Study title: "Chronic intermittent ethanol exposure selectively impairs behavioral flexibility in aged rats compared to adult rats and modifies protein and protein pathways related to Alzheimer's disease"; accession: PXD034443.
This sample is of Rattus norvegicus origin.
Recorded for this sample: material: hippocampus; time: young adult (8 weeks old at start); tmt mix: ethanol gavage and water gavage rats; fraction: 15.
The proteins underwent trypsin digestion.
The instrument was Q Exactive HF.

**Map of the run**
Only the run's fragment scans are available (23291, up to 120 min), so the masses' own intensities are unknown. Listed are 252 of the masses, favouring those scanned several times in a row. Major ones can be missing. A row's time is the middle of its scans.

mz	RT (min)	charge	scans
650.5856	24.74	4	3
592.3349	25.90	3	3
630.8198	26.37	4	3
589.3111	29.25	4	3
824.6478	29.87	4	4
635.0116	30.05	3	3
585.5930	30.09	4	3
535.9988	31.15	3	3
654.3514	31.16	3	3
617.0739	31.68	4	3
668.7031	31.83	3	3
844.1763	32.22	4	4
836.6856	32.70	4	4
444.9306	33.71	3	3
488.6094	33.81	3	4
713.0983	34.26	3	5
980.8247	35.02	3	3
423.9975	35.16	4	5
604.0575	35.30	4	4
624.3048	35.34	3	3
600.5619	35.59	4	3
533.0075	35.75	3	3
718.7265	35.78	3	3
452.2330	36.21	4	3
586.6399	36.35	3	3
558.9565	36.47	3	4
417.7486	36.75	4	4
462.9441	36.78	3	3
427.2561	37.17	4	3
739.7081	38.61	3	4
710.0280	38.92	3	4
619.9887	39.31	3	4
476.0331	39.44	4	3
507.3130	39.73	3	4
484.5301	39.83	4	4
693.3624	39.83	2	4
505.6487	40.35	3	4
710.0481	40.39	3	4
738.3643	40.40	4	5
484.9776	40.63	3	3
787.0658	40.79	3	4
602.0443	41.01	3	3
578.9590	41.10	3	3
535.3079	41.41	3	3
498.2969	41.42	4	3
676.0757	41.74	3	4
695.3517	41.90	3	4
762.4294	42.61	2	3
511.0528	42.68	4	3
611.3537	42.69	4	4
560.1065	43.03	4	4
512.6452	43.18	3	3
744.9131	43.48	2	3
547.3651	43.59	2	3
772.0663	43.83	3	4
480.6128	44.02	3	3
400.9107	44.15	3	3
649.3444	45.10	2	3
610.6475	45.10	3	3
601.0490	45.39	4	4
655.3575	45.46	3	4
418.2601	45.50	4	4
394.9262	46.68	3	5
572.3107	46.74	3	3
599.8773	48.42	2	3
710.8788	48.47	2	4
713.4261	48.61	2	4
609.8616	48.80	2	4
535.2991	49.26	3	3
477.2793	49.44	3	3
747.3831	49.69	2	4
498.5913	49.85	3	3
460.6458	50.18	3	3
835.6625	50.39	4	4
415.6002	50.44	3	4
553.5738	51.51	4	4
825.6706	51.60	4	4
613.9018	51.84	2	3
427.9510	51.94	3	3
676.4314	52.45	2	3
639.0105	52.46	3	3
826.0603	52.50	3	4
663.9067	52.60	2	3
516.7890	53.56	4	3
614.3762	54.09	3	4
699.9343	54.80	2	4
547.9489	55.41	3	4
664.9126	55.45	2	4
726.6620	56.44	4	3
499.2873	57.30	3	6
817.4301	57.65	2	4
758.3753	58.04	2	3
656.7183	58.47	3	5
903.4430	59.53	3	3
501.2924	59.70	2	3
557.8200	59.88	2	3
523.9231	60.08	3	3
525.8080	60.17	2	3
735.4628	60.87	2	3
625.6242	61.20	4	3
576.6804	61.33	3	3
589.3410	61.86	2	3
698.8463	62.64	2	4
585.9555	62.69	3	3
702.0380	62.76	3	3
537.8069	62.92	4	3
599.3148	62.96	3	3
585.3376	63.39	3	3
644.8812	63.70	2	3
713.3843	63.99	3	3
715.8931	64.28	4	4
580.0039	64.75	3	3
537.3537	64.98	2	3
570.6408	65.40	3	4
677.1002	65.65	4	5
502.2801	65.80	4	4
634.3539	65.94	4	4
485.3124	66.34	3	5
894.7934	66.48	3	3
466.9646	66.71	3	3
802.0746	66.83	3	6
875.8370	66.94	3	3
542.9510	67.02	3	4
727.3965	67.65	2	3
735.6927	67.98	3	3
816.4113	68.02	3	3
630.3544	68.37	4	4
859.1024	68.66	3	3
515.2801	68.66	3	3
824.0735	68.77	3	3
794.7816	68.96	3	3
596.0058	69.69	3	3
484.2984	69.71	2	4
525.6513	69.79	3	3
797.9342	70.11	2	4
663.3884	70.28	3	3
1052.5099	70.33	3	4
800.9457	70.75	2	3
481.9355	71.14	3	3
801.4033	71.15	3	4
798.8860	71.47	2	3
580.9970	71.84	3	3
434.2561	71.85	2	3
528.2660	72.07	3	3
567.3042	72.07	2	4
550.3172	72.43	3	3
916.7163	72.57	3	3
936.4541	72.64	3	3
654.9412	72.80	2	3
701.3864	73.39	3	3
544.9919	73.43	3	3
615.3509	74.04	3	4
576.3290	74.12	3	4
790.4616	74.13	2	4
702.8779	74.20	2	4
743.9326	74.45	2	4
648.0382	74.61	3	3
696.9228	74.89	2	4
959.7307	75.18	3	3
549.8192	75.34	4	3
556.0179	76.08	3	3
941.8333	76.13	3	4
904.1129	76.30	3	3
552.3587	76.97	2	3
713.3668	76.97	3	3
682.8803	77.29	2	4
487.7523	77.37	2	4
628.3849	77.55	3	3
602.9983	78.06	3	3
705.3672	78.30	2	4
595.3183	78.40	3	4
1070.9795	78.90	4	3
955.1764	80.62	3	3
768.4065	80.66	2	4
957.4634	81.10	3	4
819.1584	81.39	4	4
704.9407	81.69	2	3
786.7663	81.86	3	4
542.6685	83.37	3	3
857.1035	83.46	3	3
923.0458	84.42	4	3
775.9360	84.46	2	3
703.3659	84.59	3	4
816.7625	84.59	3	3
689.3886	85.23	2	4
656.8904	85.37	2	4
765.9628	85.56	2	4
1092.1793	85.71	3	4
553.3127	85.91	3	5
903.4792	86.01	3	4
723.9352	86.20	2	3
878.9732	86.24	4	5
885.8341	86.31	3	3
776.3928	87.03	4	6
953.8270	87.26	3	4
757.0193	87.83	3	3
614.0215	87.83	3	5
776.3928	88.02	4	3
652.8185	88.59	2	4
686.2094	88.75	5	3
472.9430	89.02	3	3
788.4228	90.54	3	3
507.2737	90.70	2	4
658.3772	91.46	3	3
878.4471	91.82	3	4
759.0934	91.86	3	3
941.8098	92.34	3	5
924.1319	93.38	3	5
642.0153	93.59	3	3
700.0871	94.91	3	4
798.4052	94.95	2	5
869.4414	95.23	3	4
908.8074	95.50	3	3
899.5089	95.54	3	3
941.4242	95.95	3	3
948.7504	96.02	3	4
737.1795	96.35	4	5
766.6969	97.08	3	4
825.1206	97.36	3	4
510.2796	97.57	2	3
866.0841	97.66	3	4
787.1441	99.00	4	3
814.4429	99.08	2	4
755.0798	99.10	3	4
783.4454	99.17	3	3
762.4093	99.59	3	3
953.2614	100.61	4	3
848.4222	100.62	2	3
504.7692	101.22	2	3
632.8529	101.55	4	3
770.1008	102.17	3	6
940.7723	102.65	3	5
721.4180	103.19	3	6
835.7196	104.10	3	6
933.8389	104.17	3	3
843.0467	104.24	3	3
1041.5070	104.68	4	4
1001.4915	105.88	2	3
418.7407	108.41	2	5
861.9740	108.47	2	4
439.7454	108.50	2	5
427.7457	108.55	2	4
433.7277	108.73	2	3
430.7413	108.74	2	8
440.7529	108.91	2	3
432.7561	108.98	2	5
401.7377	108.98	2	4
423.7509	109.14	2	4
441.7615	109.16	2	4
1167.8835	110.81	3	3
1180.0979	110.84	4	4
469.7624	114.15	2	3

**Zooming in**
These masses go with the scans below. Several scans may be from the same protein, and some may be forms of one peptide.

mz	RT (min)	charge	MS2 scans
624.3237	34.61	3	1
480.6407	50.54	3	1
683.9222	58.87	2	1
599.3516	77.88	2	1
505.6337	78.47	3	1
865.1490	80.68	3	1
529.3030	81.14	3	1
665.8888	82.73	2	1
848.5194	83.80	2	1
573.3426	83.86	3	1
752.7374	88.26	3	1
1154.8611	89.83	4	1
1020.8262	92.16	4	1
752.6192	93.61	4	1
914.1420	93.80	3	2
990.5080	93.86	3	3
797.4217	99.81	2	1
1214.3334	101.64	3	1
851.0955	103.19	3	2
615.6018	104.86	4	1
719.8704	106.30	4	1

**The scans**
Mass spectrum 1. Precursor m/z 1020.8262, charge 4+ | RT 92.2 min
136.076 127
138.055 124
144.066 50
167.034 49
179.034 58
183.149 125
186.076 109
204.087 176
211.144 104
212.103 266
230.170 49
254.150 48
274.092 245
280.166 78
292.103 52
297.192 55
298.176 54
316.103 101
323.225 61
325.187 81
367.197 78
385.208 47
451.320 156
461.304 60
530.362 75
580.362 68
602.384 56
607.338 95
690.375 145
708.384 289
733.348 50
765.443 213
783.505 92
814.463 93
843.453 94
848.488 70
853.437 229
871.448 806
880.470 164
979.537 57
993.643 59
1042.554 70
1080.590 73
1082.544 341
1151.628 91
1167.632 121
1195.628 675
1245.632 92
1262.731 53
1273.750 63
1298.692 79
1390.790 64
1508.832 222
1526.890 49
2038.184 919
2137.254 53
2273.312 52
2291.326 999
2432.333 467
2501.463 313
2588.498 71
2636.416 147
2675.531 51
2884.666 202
Proposed sequence: (+304.21)-SSGATYPNIPLSSPLPGVPK(+304.21)PIFATVDGQEK(+304.21)
Reliability: very strong
Protein: Mitochondrial-processing peptidase subunit alpha (Pmpca, A0A8I6GHY3)
Fragment matches:
136.076 127 imm Y
138.055 124 none
144.066 50 none
167.034 49 none
179.034 58 none
183.149 125 int IP-CO
186.076 109 none
204.087 176 none
211.144 104 int IP
212.103 266 int PN
230.170 49 none
254.150 48 int PGV
274.092 245 none
280.166 78 int PLS-H2O
292.103 52 none
297.192 55 none
298.176 54 int PLS
316.103 101 none
323.225 61 none
325.187 81 int PNI
367.197 78 none
385.208 47 int PLSS
451.320 156 y1
461.304 60 none
530.362 75 int PK(+304.21)
580.362 68 y2
602.384 56 none
607.338 95 b4
690.375 145 b5-H2O
708.384 289 b5
733.348 50 none
765.443 213 y4
783.505 92 int PGVPK(+304.21)
814.463 93 none
843.453 94 a6
848.488 70 none
853.437 229 b6-H2O
871.448 806 b6
880.470 164 y5
979.537 57 y6
993.643 59 none
1042.554 70 none
1080.590 73 y7
1082.544 341 b8
1151.628 91 y8
1167.632 121 a9
1195.628 675 b9
1245.632 92 none
1262.731 53 none
1273.750 63 none
1298.692 79 y9
1390.790 64 none
1508.832 222 y11
1526.890 49 none
2038.184 919 y13
2137.254 53 y14
2273.312 52 y16-H2O
2291.326 999 y16
2432.333 467 none
2501.463 313 y18
2588.498 71 y19
2636.416 147 none
2675.531 51 y20
2884.666 202 none

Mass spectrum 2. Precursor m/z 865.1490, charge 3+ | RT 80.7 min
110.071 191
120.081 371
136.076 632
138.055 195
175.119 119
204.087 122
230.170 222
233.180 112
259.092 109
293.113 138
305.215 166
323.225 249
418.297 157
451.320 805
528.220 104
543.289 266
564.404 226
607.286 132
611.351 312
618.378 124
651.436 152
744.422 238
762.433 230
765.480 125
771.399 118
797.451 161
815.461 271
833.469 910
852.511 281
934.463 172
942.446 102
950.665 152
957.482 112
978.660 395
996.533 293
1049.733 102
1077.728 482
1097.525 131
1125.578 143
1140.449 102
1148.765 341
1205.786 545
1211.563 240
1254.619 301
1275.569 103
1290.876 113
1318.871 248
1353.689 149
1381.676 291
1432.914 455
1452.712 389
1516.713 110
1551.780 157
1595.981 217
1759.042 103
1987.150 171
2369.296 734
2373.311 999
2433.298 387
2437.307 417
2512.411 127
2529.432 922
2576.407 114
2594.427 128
Proposed sequence: (+304.21)-K(+304.21)QLVAGINYYLDVEM(+15.99)GR
Reliability: very strong
Protein: Cystatin-C (Cst3, P14841)
Fragment matches:
110.071 191 none
120.081 371 none
136.076 632 imm Y
138.055 195 none
175.119 119 y1
204.087 122 none
230.170 222 none
233.180 112 none
259.092 109 none
293.113 138 none
305.215 166 cleaved tag
323.225 249 none
418.297 157 none
451.320 805 none
528.220 104 none
543.289 266 y5-CH4SO
564.404 226 none
607.286 132 y5
611.351 312 none
618.378 124 none
651.436 152 none
744.422 238 none
762.433 230 none
765.480 125 none
771.399 118 y7-CH4SO
797.451 161 none
815.461 271 none
833.469 910 none
852.511 281 none
934.463 172 y8-CH4SO
942.446 102 none
950.665 152 a3
957.482 112 none
978.660 395 b3
996.533 293 none
1049.733 102 a4
1077.728 482 b4
1097.525 131 y9-CH4SO
1125.578 143 none
1140.449 102 none
1148.765 341 b5
1205.786 545 b6
1211.563 240 y10-CH4SO
1254.619 301 none
1275.569 103 y10
1290.876 113 a7
1318.871 248 b7
1353.689 149 none
1381.676 291 y12-CH4SO
1432.914 455 b8
1452.712 389 y13-CH4SO
1516.713 110 y13
1551.780 157 y14-CH4SO
1595.981 217 b9
1759.042 103 b10
1987.150 171 b12
2369.296 734 none
2373.311 999 none
2433.298 387 none
2437.307 417 none
2512.411 127 none
2529.432 922 none
2576.407 114 none
2594.427 128 none

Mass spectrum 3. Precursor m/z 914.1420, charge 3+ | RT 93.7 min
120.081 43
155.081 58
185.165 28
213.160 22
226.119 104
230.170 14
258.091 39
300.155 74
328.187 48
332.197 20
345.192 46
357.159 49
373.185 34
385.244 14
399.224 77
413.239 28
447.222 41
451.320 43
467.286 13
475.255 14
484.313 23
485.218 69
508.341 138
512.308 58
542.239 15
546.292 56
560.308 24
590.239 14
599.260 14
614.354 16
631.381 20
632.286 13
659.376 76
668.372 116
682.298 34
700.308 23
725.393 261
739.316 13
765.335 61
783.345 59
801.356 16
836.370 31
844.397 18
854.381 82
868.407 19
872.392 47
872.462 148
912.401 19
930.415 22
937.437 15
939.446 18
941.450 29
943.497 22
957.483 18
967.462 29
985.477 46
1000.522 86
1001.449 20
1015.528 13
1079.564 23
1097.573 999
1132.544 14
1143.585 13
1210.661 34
Proposed sequence: VLDALFPC(+57.02)VQGGTTAIPGAFGC(+57.02)GK(+304.21)
Reliability: very strong
Protein: V-type proton ATPase catalytic subunit A (Atp6v1a, A0A1W2Q641)
Fragment matches:
120.081 43 imm F
155.081 58 int PG
185.165 28 a2
213.160 22 b2
226.119 104 int PGA
230.170 14 none
258.091 39 int PC(+57.02)
300.155 74 int LDA
328.187 48 b3
332.197 20 int ALF
345.192 46 none
357.159 49 int PC(+57.02)V
373.185 34 int PGAF
385.244 14 none
399.224 77 b4
413.239 28 int LDAL
447.222 41 int DALF
451.320 43 y1
467.286 13 none
475.255 14 none
484.313 23 a5
485.218 69 int PC(+57.02)VQ
508.341 138 y2
512.308 58 b5
542.239 15 int PC(+57.02)VQG
546.292 56 none
560.308 24 none
590.239 14 int PGAFGC(+57.02)
599.260 14 int PC(+57.02)VQGG
614.354 16 none
631.381 20 a6
632.286 13 none
659.376 76 b6
668.372 116 y3
682.298 34 none
700.308 23 none
725.393 261 y4
739.316 13 none
765.335 61 none
783.345 59 none
801.356 16 none
836.370 31 none
844.397 18 none
854.381 82 none
868.407 19 none
872.392 47 none
872.462 148 y5
912.401 19 none
930.415 22 none
937.437 15 none
939.446 18 none
941.450 29 none
943.497 22 y6
957.483 18 none
967.462 29 none
985.477 46 none
1000.522 86 y7
1001.449 20 none
1015.528 13 b9
1079.564 23 none
1097.573 999 y8
1132.544 14 none
1143.585 13 b10
1210.661 34 y9

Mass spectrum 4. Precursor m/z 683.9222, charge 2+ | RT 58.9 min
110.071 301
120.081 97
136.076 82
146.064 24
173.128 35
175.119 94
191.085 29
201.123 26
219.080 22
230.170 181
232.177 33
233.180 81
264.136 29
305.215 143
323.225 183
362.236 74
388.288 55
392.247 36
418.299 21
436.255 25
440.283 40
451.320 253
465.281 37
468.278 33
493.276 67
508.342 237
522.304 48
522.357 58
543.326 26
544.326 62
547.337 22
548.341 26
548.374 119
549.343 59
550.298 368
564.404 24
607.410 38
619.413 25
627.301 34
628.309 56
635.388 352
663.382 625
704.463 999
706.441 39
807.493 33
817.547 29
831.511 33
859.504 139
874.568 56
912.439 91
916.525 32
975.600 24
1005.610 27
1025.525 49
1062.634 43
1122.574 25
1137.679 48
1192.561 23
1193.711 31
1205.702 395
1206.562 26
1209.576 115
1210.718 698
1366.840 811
Proposed sequence: (+304.21)-GMGIPVGK(+304.21)
Reliability: very strong
Protein: Malic enzyme (Me3, A0A0G2K4C6)
Fragment matches:
110.071 301 none
120.081 97 none
136.076 82 none
146.064 24 none
173.128 35 none
175.119 94 none
191.085 29 none
201.123 26 none
219.080 22 none
230.170 181 none
232.177 33 none
233.180 81 none
264.136 29 none
305.215 143 cleaved tag
323.225 183 none
362.236 74 b1
388.288 55 none
392.247 36 none
418.299 21 none
436.255 25 none
440.283 40 none
451.320 253 y1
465.281 37 a2
468.278 33 none
493.276 67 b2
508.342 237 y2
522.304 48 a3
522.357 58 none
543.326 26 none
544.326 62 none
547.337 22 none
548.341 26 none
548.374 119 none
549.343 59 none
550.298 368 b3
564.404 24 none
607.410 38 y3
619.413 25 none
627.301 34 none
628.309 56 none
635.388 352 a4
663.382 625 b4
704.463 999 y4
706.441 39 none
807.493 33 none
817.547 29 y5
831.511 33 a6
859.504 139 b6
874.568 56 y6
912.439 91 none
916.525 32 b7
975.600 24 none
1005.610 27 y7
1025.525 49 none
1062.634 43 none
1122.574 25 none
1137.679 48 none
1192.561 23 none
1193.711 31 none
1205.702 395 none
1206.562 26 none
1209.576 115 none
1210.718 698 none
1366.840 811 precursor

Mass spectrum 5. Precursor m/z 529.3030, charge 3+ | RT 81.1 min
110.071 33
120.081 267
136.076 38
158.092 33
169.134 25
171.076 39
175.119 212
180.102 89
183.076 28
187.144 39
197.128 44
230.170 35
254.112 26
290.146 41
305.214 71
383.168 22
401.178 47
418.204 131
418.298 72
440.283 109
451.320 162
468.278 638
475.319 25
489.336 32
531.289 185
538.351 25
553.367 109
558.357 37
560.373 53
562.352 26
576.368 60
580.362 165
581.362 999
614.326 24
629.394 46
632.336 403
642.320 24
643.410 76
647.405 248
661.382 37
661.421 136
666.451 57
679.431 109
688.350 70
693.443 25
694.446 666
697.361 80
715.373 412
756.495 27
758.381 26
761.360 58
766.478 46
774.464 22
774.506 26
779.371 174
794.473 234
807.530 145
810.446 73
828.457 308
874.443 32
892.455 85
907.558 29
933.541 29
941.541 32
Proposed sequence: (+304.21)-YIILM(+15.99)TLQDR
Reliability: very strong
Protein: Malic enzyme (Me3, A0A0G2K4C6)
Fragment matches:
110.071 33 none
120.081 267 none
136.076 38 imm Y
158.092 33 y1-NH3
169.134 25 none
171.076 39 none
175.119 212 y1
180.102 89 none
183.076 28 none
187.144 39 none
197.128 44 none
230.170 35 none
254.112 26 none
290.146 41 y2
305.214 71 cleaved tag
383.168 22 none
401.178 47 y3-NH3
418.204 131 y3
418.298 72 none
440.283 109 a1
451.320 162 none
468.278 638 b1
475.319 25 none
489.336 32 none
531.289 185 y4
538.351 25 none
553.367 109 a2
558.357 37 none
560.373 53 none
562.352 26 none
576.368 60 none
580.362 165 none
581.362 999 b2
614.326 24 y5-H2O
629.394 46 none
632.336 403 y5
642.320 24 none
643.410 76 none
647.405 248 none
661.382 37 none
661.421 136 none
666.451 57 a3
679.431 109 none
688.350 70 none
693.443 25 none
694.446 666 b3
697.361 80 none
715.373 412 y6-CH4SO
756.495 27 none
758.381 26 none
761.360 58 y6-H2O
766.478 46 none
774.464 22 none
774.506 26 none
779.371 174 y6
794.473 234 none
807.530 145 b4
810.446 73 none
828.457 308 y7-CH4SO
874.443 32 y7-H2O
892.455 85 y7
907.558 29 none
933.541 29 none
941.541 32 y8-CH4SO

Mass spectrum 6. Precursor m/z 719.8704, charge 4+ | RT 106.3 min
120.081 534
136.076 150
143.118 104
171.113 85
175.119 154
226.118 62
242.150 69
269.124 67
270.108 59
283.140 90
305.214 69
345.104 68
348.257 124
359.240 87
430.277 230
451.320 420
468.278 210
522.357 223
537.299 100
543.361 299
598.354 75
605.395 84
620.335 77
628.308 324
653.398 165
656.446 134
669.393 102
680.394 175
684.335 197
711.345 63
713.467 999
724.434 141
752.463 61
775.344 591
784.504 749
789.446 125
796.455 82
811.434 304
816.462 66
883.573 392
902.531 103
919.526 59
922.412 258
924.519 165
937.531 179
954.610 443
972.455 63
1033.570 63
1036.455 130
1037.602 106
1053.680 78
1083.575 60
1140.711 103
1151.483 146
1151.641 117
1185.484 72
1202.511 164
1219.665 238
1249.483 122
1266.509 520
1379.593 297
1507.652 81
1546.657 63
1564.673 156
Proposed sequence: (+304.21)-YC(+57.02)M(+15.99)FNDDIQGTASVAVAGILAALR
Reliability: very strong
Protein: Malic enzyme (Me3, A0A0G2K4C6)
Fragment matches:
120.081 534 imm F
136.076 150 imm Y
143.118 104 int VA-CO
171.113 85 int VA
175.119 154 y1
226.118 62 none
242.150 69 int IQ
269.124 67 none
270.108 59 none
283.140 90 none
305.214 69 cleaved tag
345.104 68 int NDD
348.257 124 none
359.240 87 y3
430.277 230 y4
451.320 420 none
468.278 210 b1
522.357 223 none
537.299 100 none
543.361 299 y5
598.354 75 none
605.395 84 none
620.335 77 none
628.308 324 b2
653.398 165 none
656.446 134 y6
669.393 102 none
680.394 175 none
684.335 197 none
711.345 63 b3-CH4SO
713.467 999 y7
724.434 141 none
752.463 61 none
775.344 591 b3
784.504 749 y8
789.446 125 none
796.455 82 none
811.434 304 none
816.462 66 none
883.573 392 y9
902.531 103 none
919.526 59 none
922.412 258 b4
924.519 165 none
937.531 179 none
954.610 443 y10
972.455 63 b5-CH4SO
1033.570 63 none
1036.455 130 b5
1037.602 106 none
1053.680 78 y11
1083.575 60 none
1140.711 103 y12
1151.483 146 b6
1151.641 117 none
1185.484 72 none
1202.511 164 b7-CH4SO
1219.665 238 none
1249.483 122 b7-NH3
1266.509 520 b7
1379.593 297 b8
1507.652 81 b9
1546.657 63 b10-H2O
1564.673 156 b10

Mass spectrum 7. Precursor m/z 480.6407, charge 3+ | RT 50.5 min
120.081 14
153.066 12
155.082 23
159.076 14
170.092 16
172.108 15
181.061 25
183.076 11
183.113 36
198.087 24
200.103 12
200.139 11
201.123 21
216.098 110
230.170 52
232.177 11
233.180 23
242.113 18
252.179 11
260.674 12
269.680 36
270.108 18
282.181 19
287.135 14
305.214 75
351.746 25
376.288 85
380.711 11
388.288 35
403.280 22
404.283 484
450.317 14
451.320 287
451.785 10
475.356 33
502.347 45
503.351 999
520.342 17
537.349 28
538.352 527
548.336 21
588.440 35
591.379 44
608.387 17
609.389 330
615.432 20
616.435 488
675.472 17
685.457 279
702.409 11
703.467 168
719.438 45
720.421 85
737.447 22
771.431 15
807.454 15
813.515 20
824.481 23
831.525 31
Proposed sequence: (+304.21)-VVLSQASK(+304.21)
Reliability: very strong
Protein: Protein transport protein Sec31A (Sec31a, Q9Z2Q1)
Fragment matches:
120.081 14 none
153.066 12 none
155.082 23 none
159.076 14 int AS
170.092 16 none
172.108 15 int QA-CO
181.061 25 none
183.076 11 none
183.113 36 int LS-H2O
198.087 24 int SQ-H2O
200.103 12 int QA
200.139 11 none
201.123 21 int LS
216.098 110 int SQ
230.170 52 none
232.177 11 none
233.180 23 none
242.113 18 none
252.179 11 none
260.674 12 y2-H2O 2+
269.680 36 y2 2+
270.108 18 none
282.181 19 none
287.135 14 int SQA
305.214 75 cleaved tag
351.746 25 none
376.288 85 a1
380.711 11 none
388.288 35 none
403.280 22 none
404.283 484 b1
450.317 14 none
451.320 287 y1
451.785 10 none
475.356 33 a2
502.347 45 none
503.351 999 b2
520.342 17 y2-H2O
537.349 28 none
538.352 527 y2
548.336 21 none
588.440 35 a3
591.379 44 y3-H2O
608.387 17 none
609.389 330 y3
615.432 20 none
616.435 488 b3
675.472 17 a4
685.457 279 b4-H2O
702.409 11 none
703.467 168 b4
719.438 45 y4-H2O
720.421 85 y4-NH3
737.447 22 y4
771.431 15 none
807.454 15 y5-NH3
813.515 20 b5-H2O
824.481 23 y5
831.525 31 b5

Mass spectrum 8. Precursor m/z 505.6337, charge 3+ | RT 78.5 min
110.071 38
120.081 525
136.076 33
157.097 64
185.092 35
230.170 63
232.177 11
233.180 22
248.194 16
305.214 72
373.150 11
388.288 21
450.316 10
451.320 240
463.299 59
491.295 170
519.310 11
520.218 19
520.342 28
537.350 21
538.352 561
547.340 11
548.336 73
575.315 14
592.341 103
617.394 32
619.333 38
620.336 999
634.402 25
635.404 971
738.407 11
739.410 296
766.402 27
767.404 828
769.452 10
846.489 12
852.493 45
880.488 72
Proposed sequence: (+304.21)-WEFIPSK(+304.21)
Reliability: very strong
Protein: V-type proton ATPase catalytic subunit A (Atp6v1a, A0A1W2Q641)
Fragment matches:
110.071 38 none
120.081 525 imm F
136.076 33 none
157.097 64 int PS-CO
185.092 35 int PS
230.170 63 none
232.177 11 none
233.180 22 none
248.194 16 none
305.214 72 cleaved tag
373.150 11 none
388.288 21 none
450.316 10 none
451.320 240 y1
463.299 59 a1
491.295 170 b1
519.310 11 none
520.218 19 none
520.342 28 y2-H2O
537.350 21 none
538.352 561 y2
547.340 11 none
548.336 73 none
575.315 14 none
592.341 103 a2
617.394 32 y3-H2O
619.333 38 none
620.336 999 b2
634.402 25 none
635.404 971 y3
738.407 11 none
739.410 296 a3
766.402 27 none
767.404 828 b3
769.452 10 none
846.489 12 none
852.493 45 a4
880.488 72 b4

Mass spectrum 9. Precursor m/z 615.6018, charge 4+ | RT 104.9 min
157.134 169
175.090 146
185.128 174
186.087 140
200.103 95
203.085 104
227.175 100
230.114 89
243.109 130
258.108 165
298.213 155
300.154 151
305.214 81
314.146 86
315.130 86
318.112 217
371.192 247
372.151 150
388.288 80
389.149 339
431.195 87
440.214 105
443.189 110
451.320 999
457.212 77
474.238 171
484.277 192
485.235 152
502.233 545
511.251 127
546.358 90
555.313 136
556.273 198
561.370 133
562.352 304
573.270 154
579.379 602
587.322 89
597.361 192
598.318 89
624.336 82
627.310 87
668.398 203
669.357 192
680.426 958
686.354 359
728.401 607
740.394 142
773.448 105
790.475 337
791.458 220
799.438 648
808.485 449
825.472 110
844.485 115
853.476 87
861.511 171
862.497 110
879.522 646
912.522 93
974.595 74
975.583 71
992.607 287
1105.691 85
Proposed sequence: MADAIILAIAGGQELLAQTQK(+304.21)
Reliability: very strong
Protein: Protein transport protein Sec31A (Sec31a, Q9Z2Q1)
Fragment matches:
157.134 169 int AI-CO
175.090 146 a2
185.128 174 int AI
186.087 140 int GQ
200.103 95 int AQ
203.085 104 b2
227.175 100 int II
230.114 89 int QT
243.109 130 int GGQ
258.108 165 int QE
298.213 155 int AII
300.154 151 int DAI
305.214 81 cleaved tag
314.146 86 int AGGQ
315.130 86 int GQE
318.112 217 b3
371.192 247 int QEL
372.151 150 int GGQE
388.288 80 none
389.149 339 b4
431.195 87 none
440.214 105 none
443.189 110 none
451.320 999 y1
457.212 77 none
474.238 171 a5
484.277 192 int QELL
485.235 152 none
502.233 545 b5
511.251 127 none
546.358 90 none
555.313 136 none
556.273 198 none
561.370 133 y2-H2O
562.352 304 y2-NH3
573.270 154 none
579.379 602 y2
587.322 89 none
597.361 192 none
598.318 89 none
624.336 82 none
627.310 87 none
668.398 203 none
669.357 192 none
680.426 958 y3
686.354 359 none
728.401 607 b7
740.394 142 none
773.448 105 none
790.475 337 y4-H2O
791.458 220 y4-NH3
799.438 648 b8
808.485 449 y4
825.472 110 none
844.485 115 none
853.476 87 none
861.511 171 y5-H2O
862.497 110 y5-NH3
879.522 646 y5
912.522 93 b9
974.595 74 y6-H2O
975.583 71 y6-NH3
992.607 287 y6
1105.691 85 y7

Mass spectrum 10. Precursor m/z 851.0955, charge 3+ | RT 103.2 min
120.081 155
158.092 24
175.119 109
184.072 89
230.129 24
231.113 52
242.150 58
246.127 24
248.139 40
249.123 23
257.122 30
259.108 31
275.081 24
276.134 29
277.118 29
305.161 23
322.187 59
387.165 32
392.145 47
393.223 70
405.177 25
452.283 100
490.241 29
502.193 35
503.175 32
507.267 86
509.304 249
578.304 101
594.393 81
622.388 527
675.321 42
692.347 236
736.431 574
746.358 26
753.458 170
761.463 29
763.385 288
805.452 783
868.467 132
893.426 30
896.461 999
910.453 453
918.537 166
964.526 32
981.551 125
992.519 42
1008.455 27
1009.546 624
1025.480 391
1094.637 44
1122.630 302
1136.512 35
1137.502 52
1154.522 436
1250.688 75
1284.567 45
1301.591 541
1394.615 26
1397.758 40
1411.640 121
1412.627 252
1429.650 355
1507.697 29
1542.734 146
Proposed sequence: (+304.21)-FGINC(+57.02)LIQFEDFANANAFR
Reliability: very strong
Protein: Malic enzyme (Me3, A0A0G2K4C6)
Fragment matches:
120.081 155 imm F
158.092 24 y1-NH3
175.119 109 y1
184.072 89 none
230.129 24 none
231.113 52 none
242.150 58 int IQ
246.127 24 none
248.139 40 int QF-CO
249.123 23 int FE-CO
257.122 30 int ANA
259.108 31 int FE-H2O
275.081 24 int NC(+57.02)
276.134 29 int QF
277.118 29 int FE
305.161 23 y2-NH3
322.187 59 y2
387.165 32 int QFE-H2O
392.145 47 int FED
393.223 70 y3
405.177 25 int QFE
452.283 100 b1
490.241 29 y4-NH3
502.193 35 none
503.175 32 none
507.267 86 y4
509.304 249 b2
578.304 101 y5
594.393 81 a3
622.388 527 b3
675.321 42 y6-NH3
692.347 236 y6
736.431 574 b4
746.358 26 y7-NH3
753.458 170 none
761.463 29 none
763.385 288 y7
805.452 783 none
868.467 132 a5
893.426 30 y8-NH3
896.461 999 b5
910.453 453 y8
918.537 166 none
964.526 32 none
981.551 125 a6
992.519 42 b6-NH3
1008.455 27 y9-NH3
1009.546 624 b6
1025.480 391 y9
1094.637 44 a7
1122.630 302 b7
1136.512 35 y10-H2O
1137.502 52 y10-NH3
1154.522 436 y10
1250.688 75 b8
1284.567 45 y11-NH3
1301.591 541 y11
1394.615 26 none
1397.758 40 b9
1411.640 121 y12-H2O
1412.627 252 y12-NH3
1429.650 355 y12
1507.697 29 none
1542.734 146 y13

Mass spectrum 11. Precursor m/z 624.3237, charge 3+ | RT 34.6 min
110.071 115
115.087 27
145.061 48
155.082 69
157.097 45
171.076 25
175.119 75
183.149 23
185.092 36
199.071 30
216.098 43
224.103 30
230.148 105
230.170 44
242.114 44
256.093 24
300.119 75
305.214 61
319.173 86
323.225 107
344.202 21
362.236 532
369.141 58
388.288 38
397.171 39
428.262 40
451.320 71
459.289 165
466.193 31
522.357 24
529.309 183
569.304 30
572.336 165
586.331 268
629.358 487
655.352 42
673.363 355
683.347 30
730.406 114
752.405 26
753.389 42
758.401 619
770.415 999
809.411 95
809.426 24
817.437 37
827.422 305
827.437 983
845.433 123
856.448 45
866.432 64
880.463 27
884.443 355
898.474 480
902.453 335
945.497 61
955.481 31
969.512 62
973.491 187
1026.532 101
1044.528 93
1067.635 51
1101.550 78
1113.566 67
Proposed sequence: (+304.21)-GPP(+15.99)GESGAAGPSGPIGSR
Reliability: strong
Protein: Collagen type I alpha 2 chain (Col1a2, A0ABK0LNC6)
Fragment matches:
110.071 115 none
115.087 27 none
145.061 48 int SG
155.082 69 int GP
157.097 45 int PS-CO
171.076 25 int P(+15.99)G
175.119 75 y1
183.149 23 none
185.092 36 int PS
199.071 30 none
216.098 43 int SGA
224.103 30 int GPS-H2O
230.148 105 none
230.170 44 none
242.114 44 int GPS
256.093 24 none
300.119 75 int P(+15.99)GE
305.214 61 cleaved tag
319.173 86 y3
323.225 107 none
344.202 21 none
362.236 532 b1
369.141 58 none
388.288 38 none
397.171 39 int PP(+15.99)GE
428.262 40 none
451.320 71 none
459.289 165 b2
466.193 31 none
522.357 24 none
529.309 183 y5
569.304 30 y6-NH3
572.336 165 b3
586.331 268 y6
629.358 487 b4
655.352 42 y7-H2O
673.363 355 y7
683.347 30 none
730.406 114 a5
752.405 26 y8-H2O
753.389 42 y8-NH3
758.401 619 b5
770.415 999 y8
809.411 95 none
809.426 24 y9-H2O
817.437 37 a6
827.422 305 b6-H2O
827.437 983 y9
845.433 123 b6
856.448 45 none
866.432 64 none
880.463 27 y10-H2O
884.443 355 b7-H2O
898.474 480 y10
902.453 335 b7
945.497 61 a8
955.481 31 b8-H2O
969.512 62 y11
973.491 187 b8
1026.532 101 y12
1044.528 93 b9
1067.635 51 none
1101.550 78 b10
1113.566 67 y13

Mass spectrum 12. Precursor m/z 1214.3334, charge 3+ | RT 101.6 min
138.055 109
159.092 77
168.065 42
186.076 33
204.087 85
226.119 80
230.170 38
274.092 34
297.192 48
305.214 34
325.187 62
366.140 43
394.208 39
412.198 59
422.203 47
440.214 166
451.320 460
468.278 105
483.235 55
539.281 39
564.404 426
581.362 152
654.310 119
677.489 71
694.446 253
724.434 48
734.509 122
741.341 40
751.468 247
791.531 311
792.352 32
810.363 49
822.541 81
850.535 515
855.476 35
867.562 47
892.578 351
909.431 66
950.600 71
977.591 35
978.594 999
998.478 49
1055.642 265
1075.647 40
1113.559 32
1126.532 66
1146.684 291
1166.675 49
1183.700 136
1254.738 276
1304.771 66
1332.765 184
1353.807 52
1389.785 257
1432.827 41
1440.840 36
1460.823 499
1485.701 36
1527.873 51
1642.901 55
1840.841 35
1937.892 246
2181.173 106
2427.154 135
Proposed sequence: (+304.21)-YLLGVQPAWGAPGAVDVDSSVAQYTGGIIK(+304.21)
Reliability: very strong
Protein: Mitochondrial-processing peptidase subunit alpha (Pmpca, A0A8I6GHY3)
Fragment matches:
138.055 109 none
159.092 77 imm W
168.065 42 none
186.076 33 none
204.087 85 none
226.119 80 int QP
230.170 38 none
274.092 34 none
297.192 48 none
305.214 34 cleaved tag
325.187 62 int VQP
366.140 43 none
394.208 39 none
412.198 59 int PAWG
422.203 47 none
440.214 166 int PGAVD
451.320 460 y1
468.278 105 b1
483.235 55 int QPAW
539.281 39 int PGAVDV
564.404 426 y2
581.362 152 b2
654.310 119 none
677.489 71 y3
694.446 253 b3
724.434 48 none
734.509 122 y4
741.341 40 none
751.468 247 b4
791.531 311 y5
792.352 32 none
810.363 49 none
822.541 81 a5
850.535 515 b5
855.476 35 none
867.562 47 none
892.578 351 y6
909.431 66 none
950.600 71 a6
977.591 35 none
978.594 999 b6
998.478 49 none
1055.642 265 y7
1075.647 40 b7
1113.559 32 none
1126.532 66 none
1146.684 291 b8
1166.675 49 y8-NH3
1183.700 136 y8
1254.738 276 y9
1304.771 66 a9
1332.765 184 b9
1353.807 52 y10
1389.785 257 b10
1432.827 41 a11
1440.840 36 y11
1460.823 499 b11
1485.701 36 none
1527.873 51 y12
1642.901 55 y13
1840.841 35 none
1937.892 246 none
2181.173 106 y19
2427.154 135 none

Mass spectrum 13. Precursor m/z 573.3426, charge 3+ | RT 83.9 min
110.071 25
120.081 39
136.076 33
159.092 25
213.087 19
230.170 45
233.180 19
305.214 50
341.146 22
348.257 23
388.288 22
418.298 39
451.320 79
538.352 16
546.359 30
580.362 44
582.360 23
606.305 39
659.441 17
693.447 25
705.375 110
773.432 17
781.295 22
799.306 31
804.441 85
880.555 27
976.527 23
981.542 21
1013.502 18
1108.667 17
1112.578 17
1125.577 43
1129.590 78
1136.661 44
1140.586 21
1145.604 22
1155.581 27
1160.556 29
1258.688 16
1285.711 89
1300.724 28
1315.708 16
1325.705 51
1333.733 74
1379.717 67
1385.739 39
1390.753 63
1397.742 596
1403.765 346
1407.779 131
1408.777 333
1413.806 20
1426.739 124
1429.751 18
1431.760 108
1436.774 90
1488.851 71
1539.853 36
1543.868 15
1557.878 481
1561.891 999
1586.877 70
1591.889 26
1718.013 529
Proposed sequence: (+304.21)-LQLNIVEMK(+304.21) and a sodium ion in place of a proton (+21.982 Da), position not fixed by the fragments
Reliability: very weak
Protein: N(G),N(G)-dimethylarginine dimethylaminohydrolase 1 (Ddah1, O08557), if the peptide is right
Fragment matches:
110.071 25 none
120.081 39 none
136.076 33 none
159.092 25 none
213.087 19 none
230.170 45 none
233.180 19 none
305.214 50 cleaved tag
341.146 22 none
348.257 23 none
388.288 22 none
418.298 39 b1
451.320 79 y1
538.352 16 none
546.359 30 b2
580.362 44 none
582.360 23 y2
606.305 39 none
659.441 17 b3
693.447 25 none
705.375 110 none
773.432 17 none
781.295 22 none
799.306 31 none
804.441 85 none
880.555 27 none
976.527 23 none
981.542 21 none
1013.502 18 none
1108.667 17 a7
1112.578 17 none
1125.577 43 none
1129.590 78 none
1136.661 44 b7
1140.586 21 none
1145.604 22 none
1155.581 27 none
1160.556 29 none
1258.688 16 none
1285.711 89 none
1300.724 28 y8
1315.708 16 none
1325.705 51 none
1333.733 74 none
1379.717 67 none
1385.739 39 none
1390.753 63 none
1397.742 596 none
1403.765 346 none
1407.779 131 none
1408.777 333 none
1413.806 20 none
1426.739 124 none
1429.751 18 none
1431.760 108 none
1436.774 90 none
1488.851 71 none
1539.853 36 none
1543.868 15 none
1557.878 481 none
1561.891 999 none
1586.877 70 none
1591.889 26 none
1718.013 529 precursor

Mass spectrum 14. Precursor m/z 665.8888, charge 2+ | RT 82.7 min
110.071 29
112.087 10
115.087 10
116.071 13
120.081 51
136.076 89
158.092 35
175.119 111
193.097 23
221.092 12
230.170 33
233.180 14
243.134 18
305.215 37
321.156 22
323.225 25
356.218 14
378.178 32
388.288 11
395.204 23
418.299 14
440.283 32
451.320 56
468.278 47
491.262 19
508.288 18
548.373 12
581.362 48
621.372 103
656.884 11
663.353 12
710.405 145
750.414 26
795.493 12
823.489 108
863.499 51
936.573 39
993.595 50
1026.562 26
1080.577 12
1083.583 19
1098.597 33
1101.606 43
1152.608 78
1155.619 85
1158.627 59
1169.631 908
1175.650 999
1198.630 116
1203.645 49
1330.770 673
Proposed sequence: (+304.21)-YLELLGYR
Reliability: very strong
Protein: Protein transport protein Sec31A (Sec31a, Q9Z2Q1)
Fragment matches:
110.071 29 none
112.087 10 imm R-NH3
115.087 10 none
116.071 13 none
120.081 51 none
136.076 89 imm Y
158.092 35 y1-NH3
175.119 111 y1
193.097 23 none
221.092 12 none
230.170 33 none
233.180 14 none
243.134 18 none
305.215 37 cleaved tag
321.156 22 y2-NH3
323.225 25 none
356.218 14 int LEL
378.178 32 y3-NH3
388.288 11 none
395.204 23 y3
418.299 14 none
440.283 32 a1
451.320 56 none
468.278 47 b1
491.262 19 y4-NH3
508.288 18 y4
548.373 12 none
581.362 48 b2
621.372 103 y5
656.884 11 precursor-H2O 2+
663.353 12 none
710.405 145 b3
750.414 26 y6
795.493 12 a4
823.489 108 b4
863.499 51 y7
936.573 39 b5
993.595 50 b6
1026.562 26 none
1080.577 12 none
1083.583 19 none
1098.597 33 none
1101.606 43 none
1152.608 78 none
1155.619 85 none
1158.627 59 none
1169.631 908 none
1175.650 999 none
1198.630 116 none
1203.645 49 none
1330.770 673 precursor

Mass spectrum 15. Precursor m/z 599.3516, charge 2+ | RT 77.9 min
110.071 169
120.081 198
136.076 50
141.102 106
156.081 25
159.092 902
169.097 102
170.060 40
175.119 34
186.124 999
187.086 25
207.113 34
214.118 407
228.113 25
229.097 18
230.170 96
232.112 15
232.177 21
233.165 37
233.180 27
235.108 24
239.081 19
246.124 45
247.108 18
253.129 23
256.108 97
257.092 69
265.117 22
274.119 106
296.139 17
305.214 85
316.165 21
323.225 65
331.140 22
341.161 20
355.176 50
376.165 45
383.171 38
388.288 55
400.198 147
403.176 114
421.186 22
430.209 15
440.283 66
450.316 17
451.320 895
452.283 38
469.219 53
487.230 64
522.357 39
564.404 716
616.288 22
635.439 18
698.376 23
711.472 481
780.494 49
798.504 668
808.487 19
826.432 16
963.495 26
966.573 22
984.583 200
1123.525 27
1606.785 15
Proposed sequence: NVWSFLK(+304.21)
Reliability: very strong
Protein: Protein transport protein Sec31A (Sec31a, Q9Z2Q1)
Fragment matches:
110.071 169 none
120.081 198 imm F
136.076 50 none
141.102 106 none
156.081 25 none
159.092 902 imm W
169.097 102 none
170.060 40 none
175.119 34 none
186.124 999 a2
187.086 25 none
207.113 34 int SF-CO
214.118 407 b2
228.113 25 none
229.097 18 none
230.170 96 none
232.112 15 none
232.177 21 none
233.165 37 none
233.180 27 none
235.108 24 int SF
239.081 19 none
246.124 45 int WS-CO
247.108 18 none
253.129 23 none
256.108 97 int WS-H2O
257.092 69 none
265.117 22 none
274.119 106 int WS
296.139 17 none
305.214 85 cleaved tag
316.165 21 none
323.225 65 none
331.140 22 none
341.161 20 none
355.176 50 none
376.165 45 none
383.171 38 b3-NH3
388.288 55 none
400.198 147 b3
403.176 114 int WSF-H2O
421.186 22 int WSF
430.209 15 none
440.283 66 none
450.316 17 none
451.320 895 y1
452.283 38 none
469.219 53 b4-H2O
487.230 64 b4
522.357 39 none
564.404 716 y2
616.288 22 b5-H2O
635.439 18 none
698.376 23 none
711.472 481 y3
780.494 49 y4-H2O
798.504 668 y4
808.487 19 none
826.432 16 none
963.495 26 none
966.573 22 y5-H2O
984.583 200 y5
1123.525 27 none
1606.785 15 none

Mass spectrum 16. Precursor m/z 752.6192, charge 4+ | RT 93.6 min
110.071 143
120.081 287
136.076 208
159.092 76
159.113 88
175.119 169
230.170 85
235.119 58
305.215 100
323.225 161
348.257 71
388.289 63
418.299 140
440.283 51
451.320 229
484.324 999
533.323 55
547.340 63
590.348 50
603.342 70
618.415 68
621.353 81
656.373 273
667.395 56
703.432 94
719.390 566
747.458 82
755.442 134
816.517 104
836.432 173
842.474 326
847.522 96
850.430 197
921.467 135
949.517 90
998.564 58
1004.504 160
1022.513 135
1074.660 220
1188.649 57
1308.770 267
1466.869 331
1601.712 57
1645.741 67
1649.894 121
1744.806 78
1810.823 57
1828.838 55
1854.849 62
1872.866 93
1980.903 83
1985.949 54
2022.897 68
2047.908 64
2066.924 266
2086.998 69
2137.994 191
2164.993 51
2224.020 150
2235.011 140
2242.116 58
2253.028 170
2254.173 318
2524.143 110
Proposed sequence: (+304.21)-LEGDMATIQVYEETSGVSVGDPVLR + a calcium ion in place of two protons (+37.947 Da) (site open)
Reliability: strong
Protein: V-type proton ATPase catalytic subunit A (Atp6v1a, A0A1W2Q641)
Fragment matches:
110.071 143 none
120.081 287 none
136.076 208 imm Y
159.092 76 none
159.113 88 none
175.119 169 y1
230.170 85 none
235.119 58 none
305.215 100 cleaved tag
323.225 161 none
348.257 71 none
388.289 63 none
418.299 140 b1
440.283 51 none
451.320 229 none
484.324 999 y4
533.323 55 none
547.340 63 b2
590.348 50 none
603.342 70 none
618.415 68 none
621.353 81 none
656.373 273 y6
667.395 56 none
703.432 94 none
719.390 566 b4
747.458 82 none
755.442 134 y7
816.517 104 none
836.432 173 none
842.474 326 y8
847.522 96 none
850.430 197 b5
921.467 135 b6
949.517 90 none
998.564 58 y10
1004.504 160 b7-H2O
1022.513 135 b7
1074.660 220 none
1188.649 57 none
1308.770 267 none
1466.869 331 none
1601.712 57 none
1645.741 67 y15
1649.894 121 none
1744.806 78 y16
1810.823 57 none
1828.838 55 none
1854.849 62 y17-H2O
1872.866 93 y17
1980.903 83 none
1985.949 54 y18
2022.897 68 none
2047.908 64 none
2066.924 266 b16
2086.998 69 y19
2137.994 191 none
2164.993 51 none
2224.020 150 none
2235.011 140 b18-H2O
2242.116 58 none
2253.028 170 b18
2254.173 318 none
2524.143 110 b21

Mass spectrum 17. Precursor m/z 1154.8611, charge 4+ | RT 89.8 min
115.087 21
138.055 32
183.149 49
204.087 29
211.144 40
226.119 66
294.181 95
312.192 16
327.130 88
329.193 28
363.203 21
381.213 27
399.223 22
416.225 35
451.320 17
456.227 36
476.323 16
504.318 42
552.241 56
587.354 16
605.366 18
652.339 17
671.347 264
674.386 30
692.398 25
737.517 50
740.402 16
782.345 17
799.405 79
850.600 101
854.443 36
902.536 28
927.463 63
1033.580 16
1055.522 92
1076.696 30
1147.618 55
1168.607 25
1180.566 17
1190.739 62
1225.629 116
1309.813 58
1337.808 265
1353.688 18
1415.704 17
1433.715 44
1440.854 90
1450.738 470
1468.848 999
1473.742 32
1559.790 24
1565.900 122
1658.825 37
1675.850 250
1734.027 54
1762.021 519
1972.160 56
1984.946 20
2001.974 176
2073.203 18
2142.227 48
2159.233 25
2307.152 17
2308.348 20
Proposed sequence: (+304.21)-K(+304.21)LPENFMPPVPITSPIMNPGGDPQPQGLQQQPSASGPR
Reliability: very strong
Protein: Protein transport protein Sec31A (Sec31a, Q9Z2Q1)
Fragment matches:
115.087 21 none
138.055 32 none
183.149 49 int LP-CO
204.087 29 none
211.144 40 int LP
226.119 66 int PQ
294.181 95 int PPV
312.192 16 int PIT
327.130 88 int PGGD
329.193 28 y3
363.203 21 none
381.213 27 none
399.223 22 int PITS
416.225 35 y4
451.320 17 none
456.227 36 int PIMN
476.323 16 none
504.318 42 int PPVPI
552.241 56 int PGGDPQ
587.354 16 b5-NH3 2+
605.366 18 int PPVPIT
652.339 17 int PQGLQQ
671.347 264 y7
674.386 30 none
692.398 25 none
737.517 50 b1
740.402 16 none
782.345 17 none
799.405 79 y8
850.600 101 b2
854.443 36 none
902.536 28 none
927.463 63 y9
1033.580 16 none
1055.522 92 y10
1076.696 30 b4
1147.618 55 none
1168.607 25 y11
1180.566 17 y23 2+
1190.739 62 b5
1225.629 116 y12
1309.813 58 a6
1337.808 265 b6
1353.688 18 y13
1415.704 17 none
1433.715 44 y14-NH3
1440.854 90 a7
1450.738 470 y14
1468.848 999 b7
1473.742 32 none
1559.790 24 none
1565.900 122 b8
1658.825 37 y16-NH3
1675.850 250 y16
1734.027 54 a10
1762.021 519 b10
1972.160 56 b12
1984.946 20 y20-NH3
2001.974 176 y20
2073.203 18 b13
2142.227 48 b14-H2O
2159.233 25 none
2307.152 17 none
2308.348 20 none

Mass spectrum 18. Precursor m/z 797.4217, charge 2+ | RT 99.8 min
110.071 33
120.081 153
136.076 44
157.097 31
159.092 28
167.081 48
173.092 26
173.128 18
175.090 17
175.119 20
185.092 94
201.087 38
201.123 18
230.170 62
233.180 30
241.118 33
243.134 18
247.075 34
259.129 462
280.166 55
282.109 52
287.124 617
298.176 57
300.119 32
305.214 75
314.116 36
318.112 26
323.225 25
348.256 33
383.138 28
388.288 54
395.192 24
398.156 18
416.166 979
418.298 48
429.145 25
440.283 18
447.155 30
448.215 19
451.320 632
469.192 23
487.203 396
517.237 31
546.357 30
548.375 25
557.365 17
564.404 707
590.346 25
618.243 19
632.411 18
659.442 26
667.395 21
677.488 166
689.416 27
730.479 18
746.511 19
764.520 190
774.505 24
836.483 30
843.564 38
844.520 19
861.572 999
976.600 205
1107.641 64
Proposed sequence: none found

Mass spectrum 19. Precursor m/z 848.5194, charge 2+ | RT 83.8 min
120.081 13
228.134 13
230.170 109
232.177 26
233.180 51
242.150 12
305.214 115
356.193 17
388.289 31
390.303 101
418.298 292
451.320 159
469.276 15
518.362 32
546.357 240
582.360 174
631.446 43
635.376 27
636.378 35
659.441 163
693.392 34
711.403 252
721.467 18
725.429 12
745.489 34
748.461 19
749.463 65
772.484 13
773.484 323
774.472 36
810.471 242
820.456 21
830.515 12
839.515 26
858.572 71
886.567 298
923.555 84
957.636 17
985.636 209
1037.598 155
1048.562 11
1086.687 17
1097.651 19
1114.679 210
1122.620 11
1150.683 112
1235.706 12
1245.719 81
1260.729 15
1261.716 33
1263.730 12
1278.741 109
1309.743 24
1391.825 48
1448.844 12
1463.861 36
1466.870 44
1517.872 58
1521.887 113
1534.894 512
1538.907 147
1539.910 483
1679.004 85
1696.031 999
Proposed sequence: (+304.21)-LQLNIVEMK(+304.21)
Reliability: very strong
Protein: N(G),N(G)-dimethylarginine dimethylaminohydrolase 1 (Ddah1, O08557)
Fragment matches:
120.081 13 none
228.134 13 int LN
230.170 109 none
232.177 26 none
233.180 51 none
242.150 12 int QL
305.214 115 cleaved tag
356.193 17 int QLN
388.289 31 none
390.303 101 a1
418.298 292 b1
451.320 159 y1
469.276 15 int QLNI
518.362 32 a2
546.357 240 b2
582.360 174 y2
631.446 43 a3
635.376 27 none
636.378 35 none
659.441 163 b3
693.392 34 y3-H2O
711.403 252 y3
721.467 18 none
725.429 12 none
745.489 34 a4
748.461 19 none
749.463 65 none
772.484 13 none
773.484 323 b4
774.472 36 none
810.471 242 y4
820.456 21 none
830.515 12 none
839.515 26 precursor-H2O 2+
858.572 71 a5
886.567 298 b5
923.555 84 y5
957.636 17 a6
985.636 209 b6
1037.598 155 y6
1048.562 11 none
1086.687 17 a7
1097.651 19 b7-NH3
1114.679 210 b7
1122.620 11 none
1150.683 112 y7
1235.706 12 none
1245.719 81 b8
1260.729 15 y8-H2O
1261.716 33 y8-NH3
1263.730 12 none
1278.741 109 y8
1309.743 24 none
1391.825 48 none
1448.844 12 none
1463.861 36 none
1466.870 44 none
1517.872 58 none
1521.887 113 none
1534.894 512 none
1538.907 147 none
1539.910 483 none
1679.004 85 none
1696.031 999 precursor

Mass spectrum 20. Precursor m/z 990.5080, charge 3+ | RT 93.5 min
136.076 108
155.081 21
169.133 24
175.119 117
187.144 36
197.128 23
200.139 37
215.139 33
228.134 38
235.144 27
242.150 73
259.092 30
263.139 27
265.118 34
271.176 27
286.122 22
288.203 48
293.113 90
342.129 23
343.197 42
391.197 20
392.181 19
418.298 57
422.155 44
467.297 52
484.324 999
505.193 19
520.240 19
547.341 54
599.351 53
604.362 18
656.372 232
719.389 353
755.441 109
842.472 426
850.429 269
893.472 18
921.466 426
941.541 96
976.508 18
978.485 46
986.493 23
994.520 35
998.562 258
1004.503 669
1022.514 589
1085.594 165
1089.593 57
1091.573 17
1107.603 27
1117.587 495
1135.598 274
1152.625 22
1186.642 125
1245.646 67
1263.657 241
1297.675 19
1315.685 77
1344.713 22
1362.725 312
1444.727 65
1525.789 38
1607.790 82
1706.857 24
Against scan 16, the neutral mass is about 37.95 Da lighter. Recurring here: scan 16's b6, b7, y1, y4, y6, y7, y8 and y10. Moved by the same mass: that scan's y15 to 1607.790, y16 to 1706.857.
Proposed sequence: (+304.21)-LEGDMATIQVYEETSGVSVGDPVLR
Reliability: very strong
Protein: V-type proton ATPase catalytic subunit A (Atp6v1a, A0A1W2Q641)
Fragment matches:
136.076 108 imm Y
155.081 21 none
169.133 24 int PV-CO
175.119 117 y1
187.144 36 int TI-CO
197.128 23 int PV
200.139 37 int QV-CO
215.139 33 int TI
228.134 38 int QV
235.144 27 int VY-CO
242.150 73 int IQ
259.092 30 int EE
263.139 27 int VY
265.118 34 int YE-CO
271.176 27 y2-NH3
286.122 22 none
288.203 48 y2
293.113 90 int YE
342.129 23 none
343.197 42 int TIQ
391.197 20 int QVY
392.181 19 int VYE
418.298 57 b1
422.155 44 int YEE
467.297 52 y4-NH3
484.324 999 y4
505.193 19 none
520.240 19 int QVYE
547.341 54 b2
599.351 53 y5
604.362 18 b3
656.372 232 y6
719.389 353 b4
755.441 109 y7
842.472 426 y8
850.429 269 b5
893.472 18 a6
921.466 426 b6
941.541 96 y9
976.508 18 none
978.485 46 none
986.493 23 none
994.520 35 a7
998.562 258 y10
1004.503 669 b7-H2O
1022.514 589 b7
1085.594 165 y11
1089.593 57 none
1091.573 17 none
1107.603 27 a8
1117.587 495 b8-H2O
1135.598 274 b8
1152.625 22 none
1186.642 125 y12
1245.646 67 b9-H2O
1263.657 241 b9
1297.675 19 y13-H2O
1315.685 77 y13
1344.713 22 b10-H2O
1362.725 312 b10
1444.727 65 y14
1525.789 38 b11
1607.790 82 y15
1706.857 24 y16

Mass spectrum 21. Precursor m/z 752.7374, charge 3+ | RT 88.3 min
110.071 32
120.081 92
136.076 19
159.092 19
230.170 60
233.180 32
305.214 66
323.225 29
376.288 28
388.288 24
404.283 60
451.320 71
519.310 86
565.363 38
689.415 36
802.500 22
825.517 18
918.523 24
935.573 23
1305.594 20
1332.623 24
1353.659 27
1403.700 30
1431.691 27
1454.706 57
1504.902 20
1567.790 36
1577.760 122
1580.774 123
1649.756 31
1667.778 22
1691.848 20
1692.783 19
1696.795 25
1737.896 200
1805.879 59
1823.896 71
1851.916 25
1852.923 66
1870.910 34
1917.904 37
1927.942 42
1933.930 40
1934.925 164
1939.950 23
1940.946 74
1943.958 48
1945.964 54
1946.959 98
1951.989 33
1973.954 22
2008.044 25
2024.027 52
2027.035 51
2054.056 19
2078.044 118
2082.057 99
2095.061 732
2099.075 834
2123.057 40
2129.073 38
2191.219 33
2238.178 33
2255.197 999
Proposed sequence: no confident match

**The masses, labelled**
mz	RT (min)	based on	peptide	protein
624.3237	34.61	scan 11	(+304.21)-GPP(+15.99)GESGAAGPSGPIGSR	Col1a2
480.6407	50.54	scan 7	(+304.21)-VVLSQASK(+304.21)	Sec31a
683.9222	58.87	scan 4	(+304.21)-GMGIPVGK(+304.21)	Me3
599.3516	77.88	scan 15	NVWSFLK(+304.21)	Sec31a
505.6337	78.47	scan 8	(+304.21)-WEFIPSK(+304.21)	Atp6v1a
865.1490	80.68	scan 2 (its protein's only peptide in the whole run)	(+304.21)-K(+304.21)QLVAGINYYLDVEM(+15.99)GR	Cst3 (rests on one peptide)
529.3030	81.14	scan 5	(+304.21)-YIILM(+15.99)TLQDR	Me3
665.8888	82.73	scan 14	(+304.21)-YLELLGYR	Sec31a
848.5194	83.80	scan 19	(+304.21)-LQLNIVEMK(+304.21)	Ddah1
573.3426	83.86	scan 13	(+304.21)-LQLNIVEMK(+304.21) + a sodium ion in place of a proton (+21.982 Da) (site open) (only a guess)	Ddah1, if the peptide is right
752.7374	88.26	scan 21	unknown	-
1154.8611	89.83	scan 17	(+304.21)-K(+304.21)LPENFMPPVPITSPIMNPGGDPQPQGLQQQPSASGPR	Sec31a
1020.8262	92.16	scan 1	(+304.21)-SSGATYPNIPLSSPLPGVPK(+304.21)PIFATVDGQEK(+304.21)	Pmpca
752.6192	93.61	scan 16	(+304.21)-LEGDMATIQVYEETSGVSVGDPVLR and a calcium ion in place of two protons (+37.947 Da), position not fixed by the fragments	Atp6v1a
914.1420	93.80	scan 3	VLDALFPC(+57.02)VQGGTTAIPGAFGC(+57.02)GK(+304.21)	Atp6v1a
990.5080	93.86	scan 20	(+304.21)-LEGDMATIQVYEETSGVSVGDPVLR	Atp6v1a
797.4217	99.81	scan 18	unknown	-
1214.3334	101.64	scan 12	(+304.21)-YLLGVQPAWGAPGAVDVDSSVAQYTGGIIK(+304.21)	Pmpca
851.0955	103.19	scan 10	(+304.21)-FGINC(+57.02)LIQFEDFANANAFR	Me3
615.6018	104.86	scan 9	MADAIILAIAGGQELLAQTQK(+304.21)	Sec31a
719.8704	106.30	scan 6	(+304.21)-YC(+57.02)M(+15.99)FNDDIQGTASVAVAGILAALR	Me3

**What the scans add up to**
- Scans 1 and 12: 2 peptides of Mitochondrial-processing peptidase subunit alpha (Pmpca, A0A8I6GHY3). These scans cover residues 96-126 and 332-361 of its 587 residues.
- Scans 3, 8, 16 and 20: 3 peptides of V-type proton ATPase catalytic subunit A (Atp6v1a, A0A1W2Q641). These scans cover residues 103-127, 179-185 and 279-302 of its 663 residues.
- Scans 4, 5, 6 and 10: 4 peptides of Malic enzyme (Me3, A0A0G2K4C6). These scans cover residues 107-116, 255-262, 325-343 and 352-375 of its 658 residues.
- Scans 7, 9, 14, 15 and 17: 5 peptides of Protein transport protein Sec31A (Sec31a, Q9Z2Q1). These scans cover residues 471-477, 488-495, 595-615, 1038-1075 and 1239-1246 of its 1249 residues.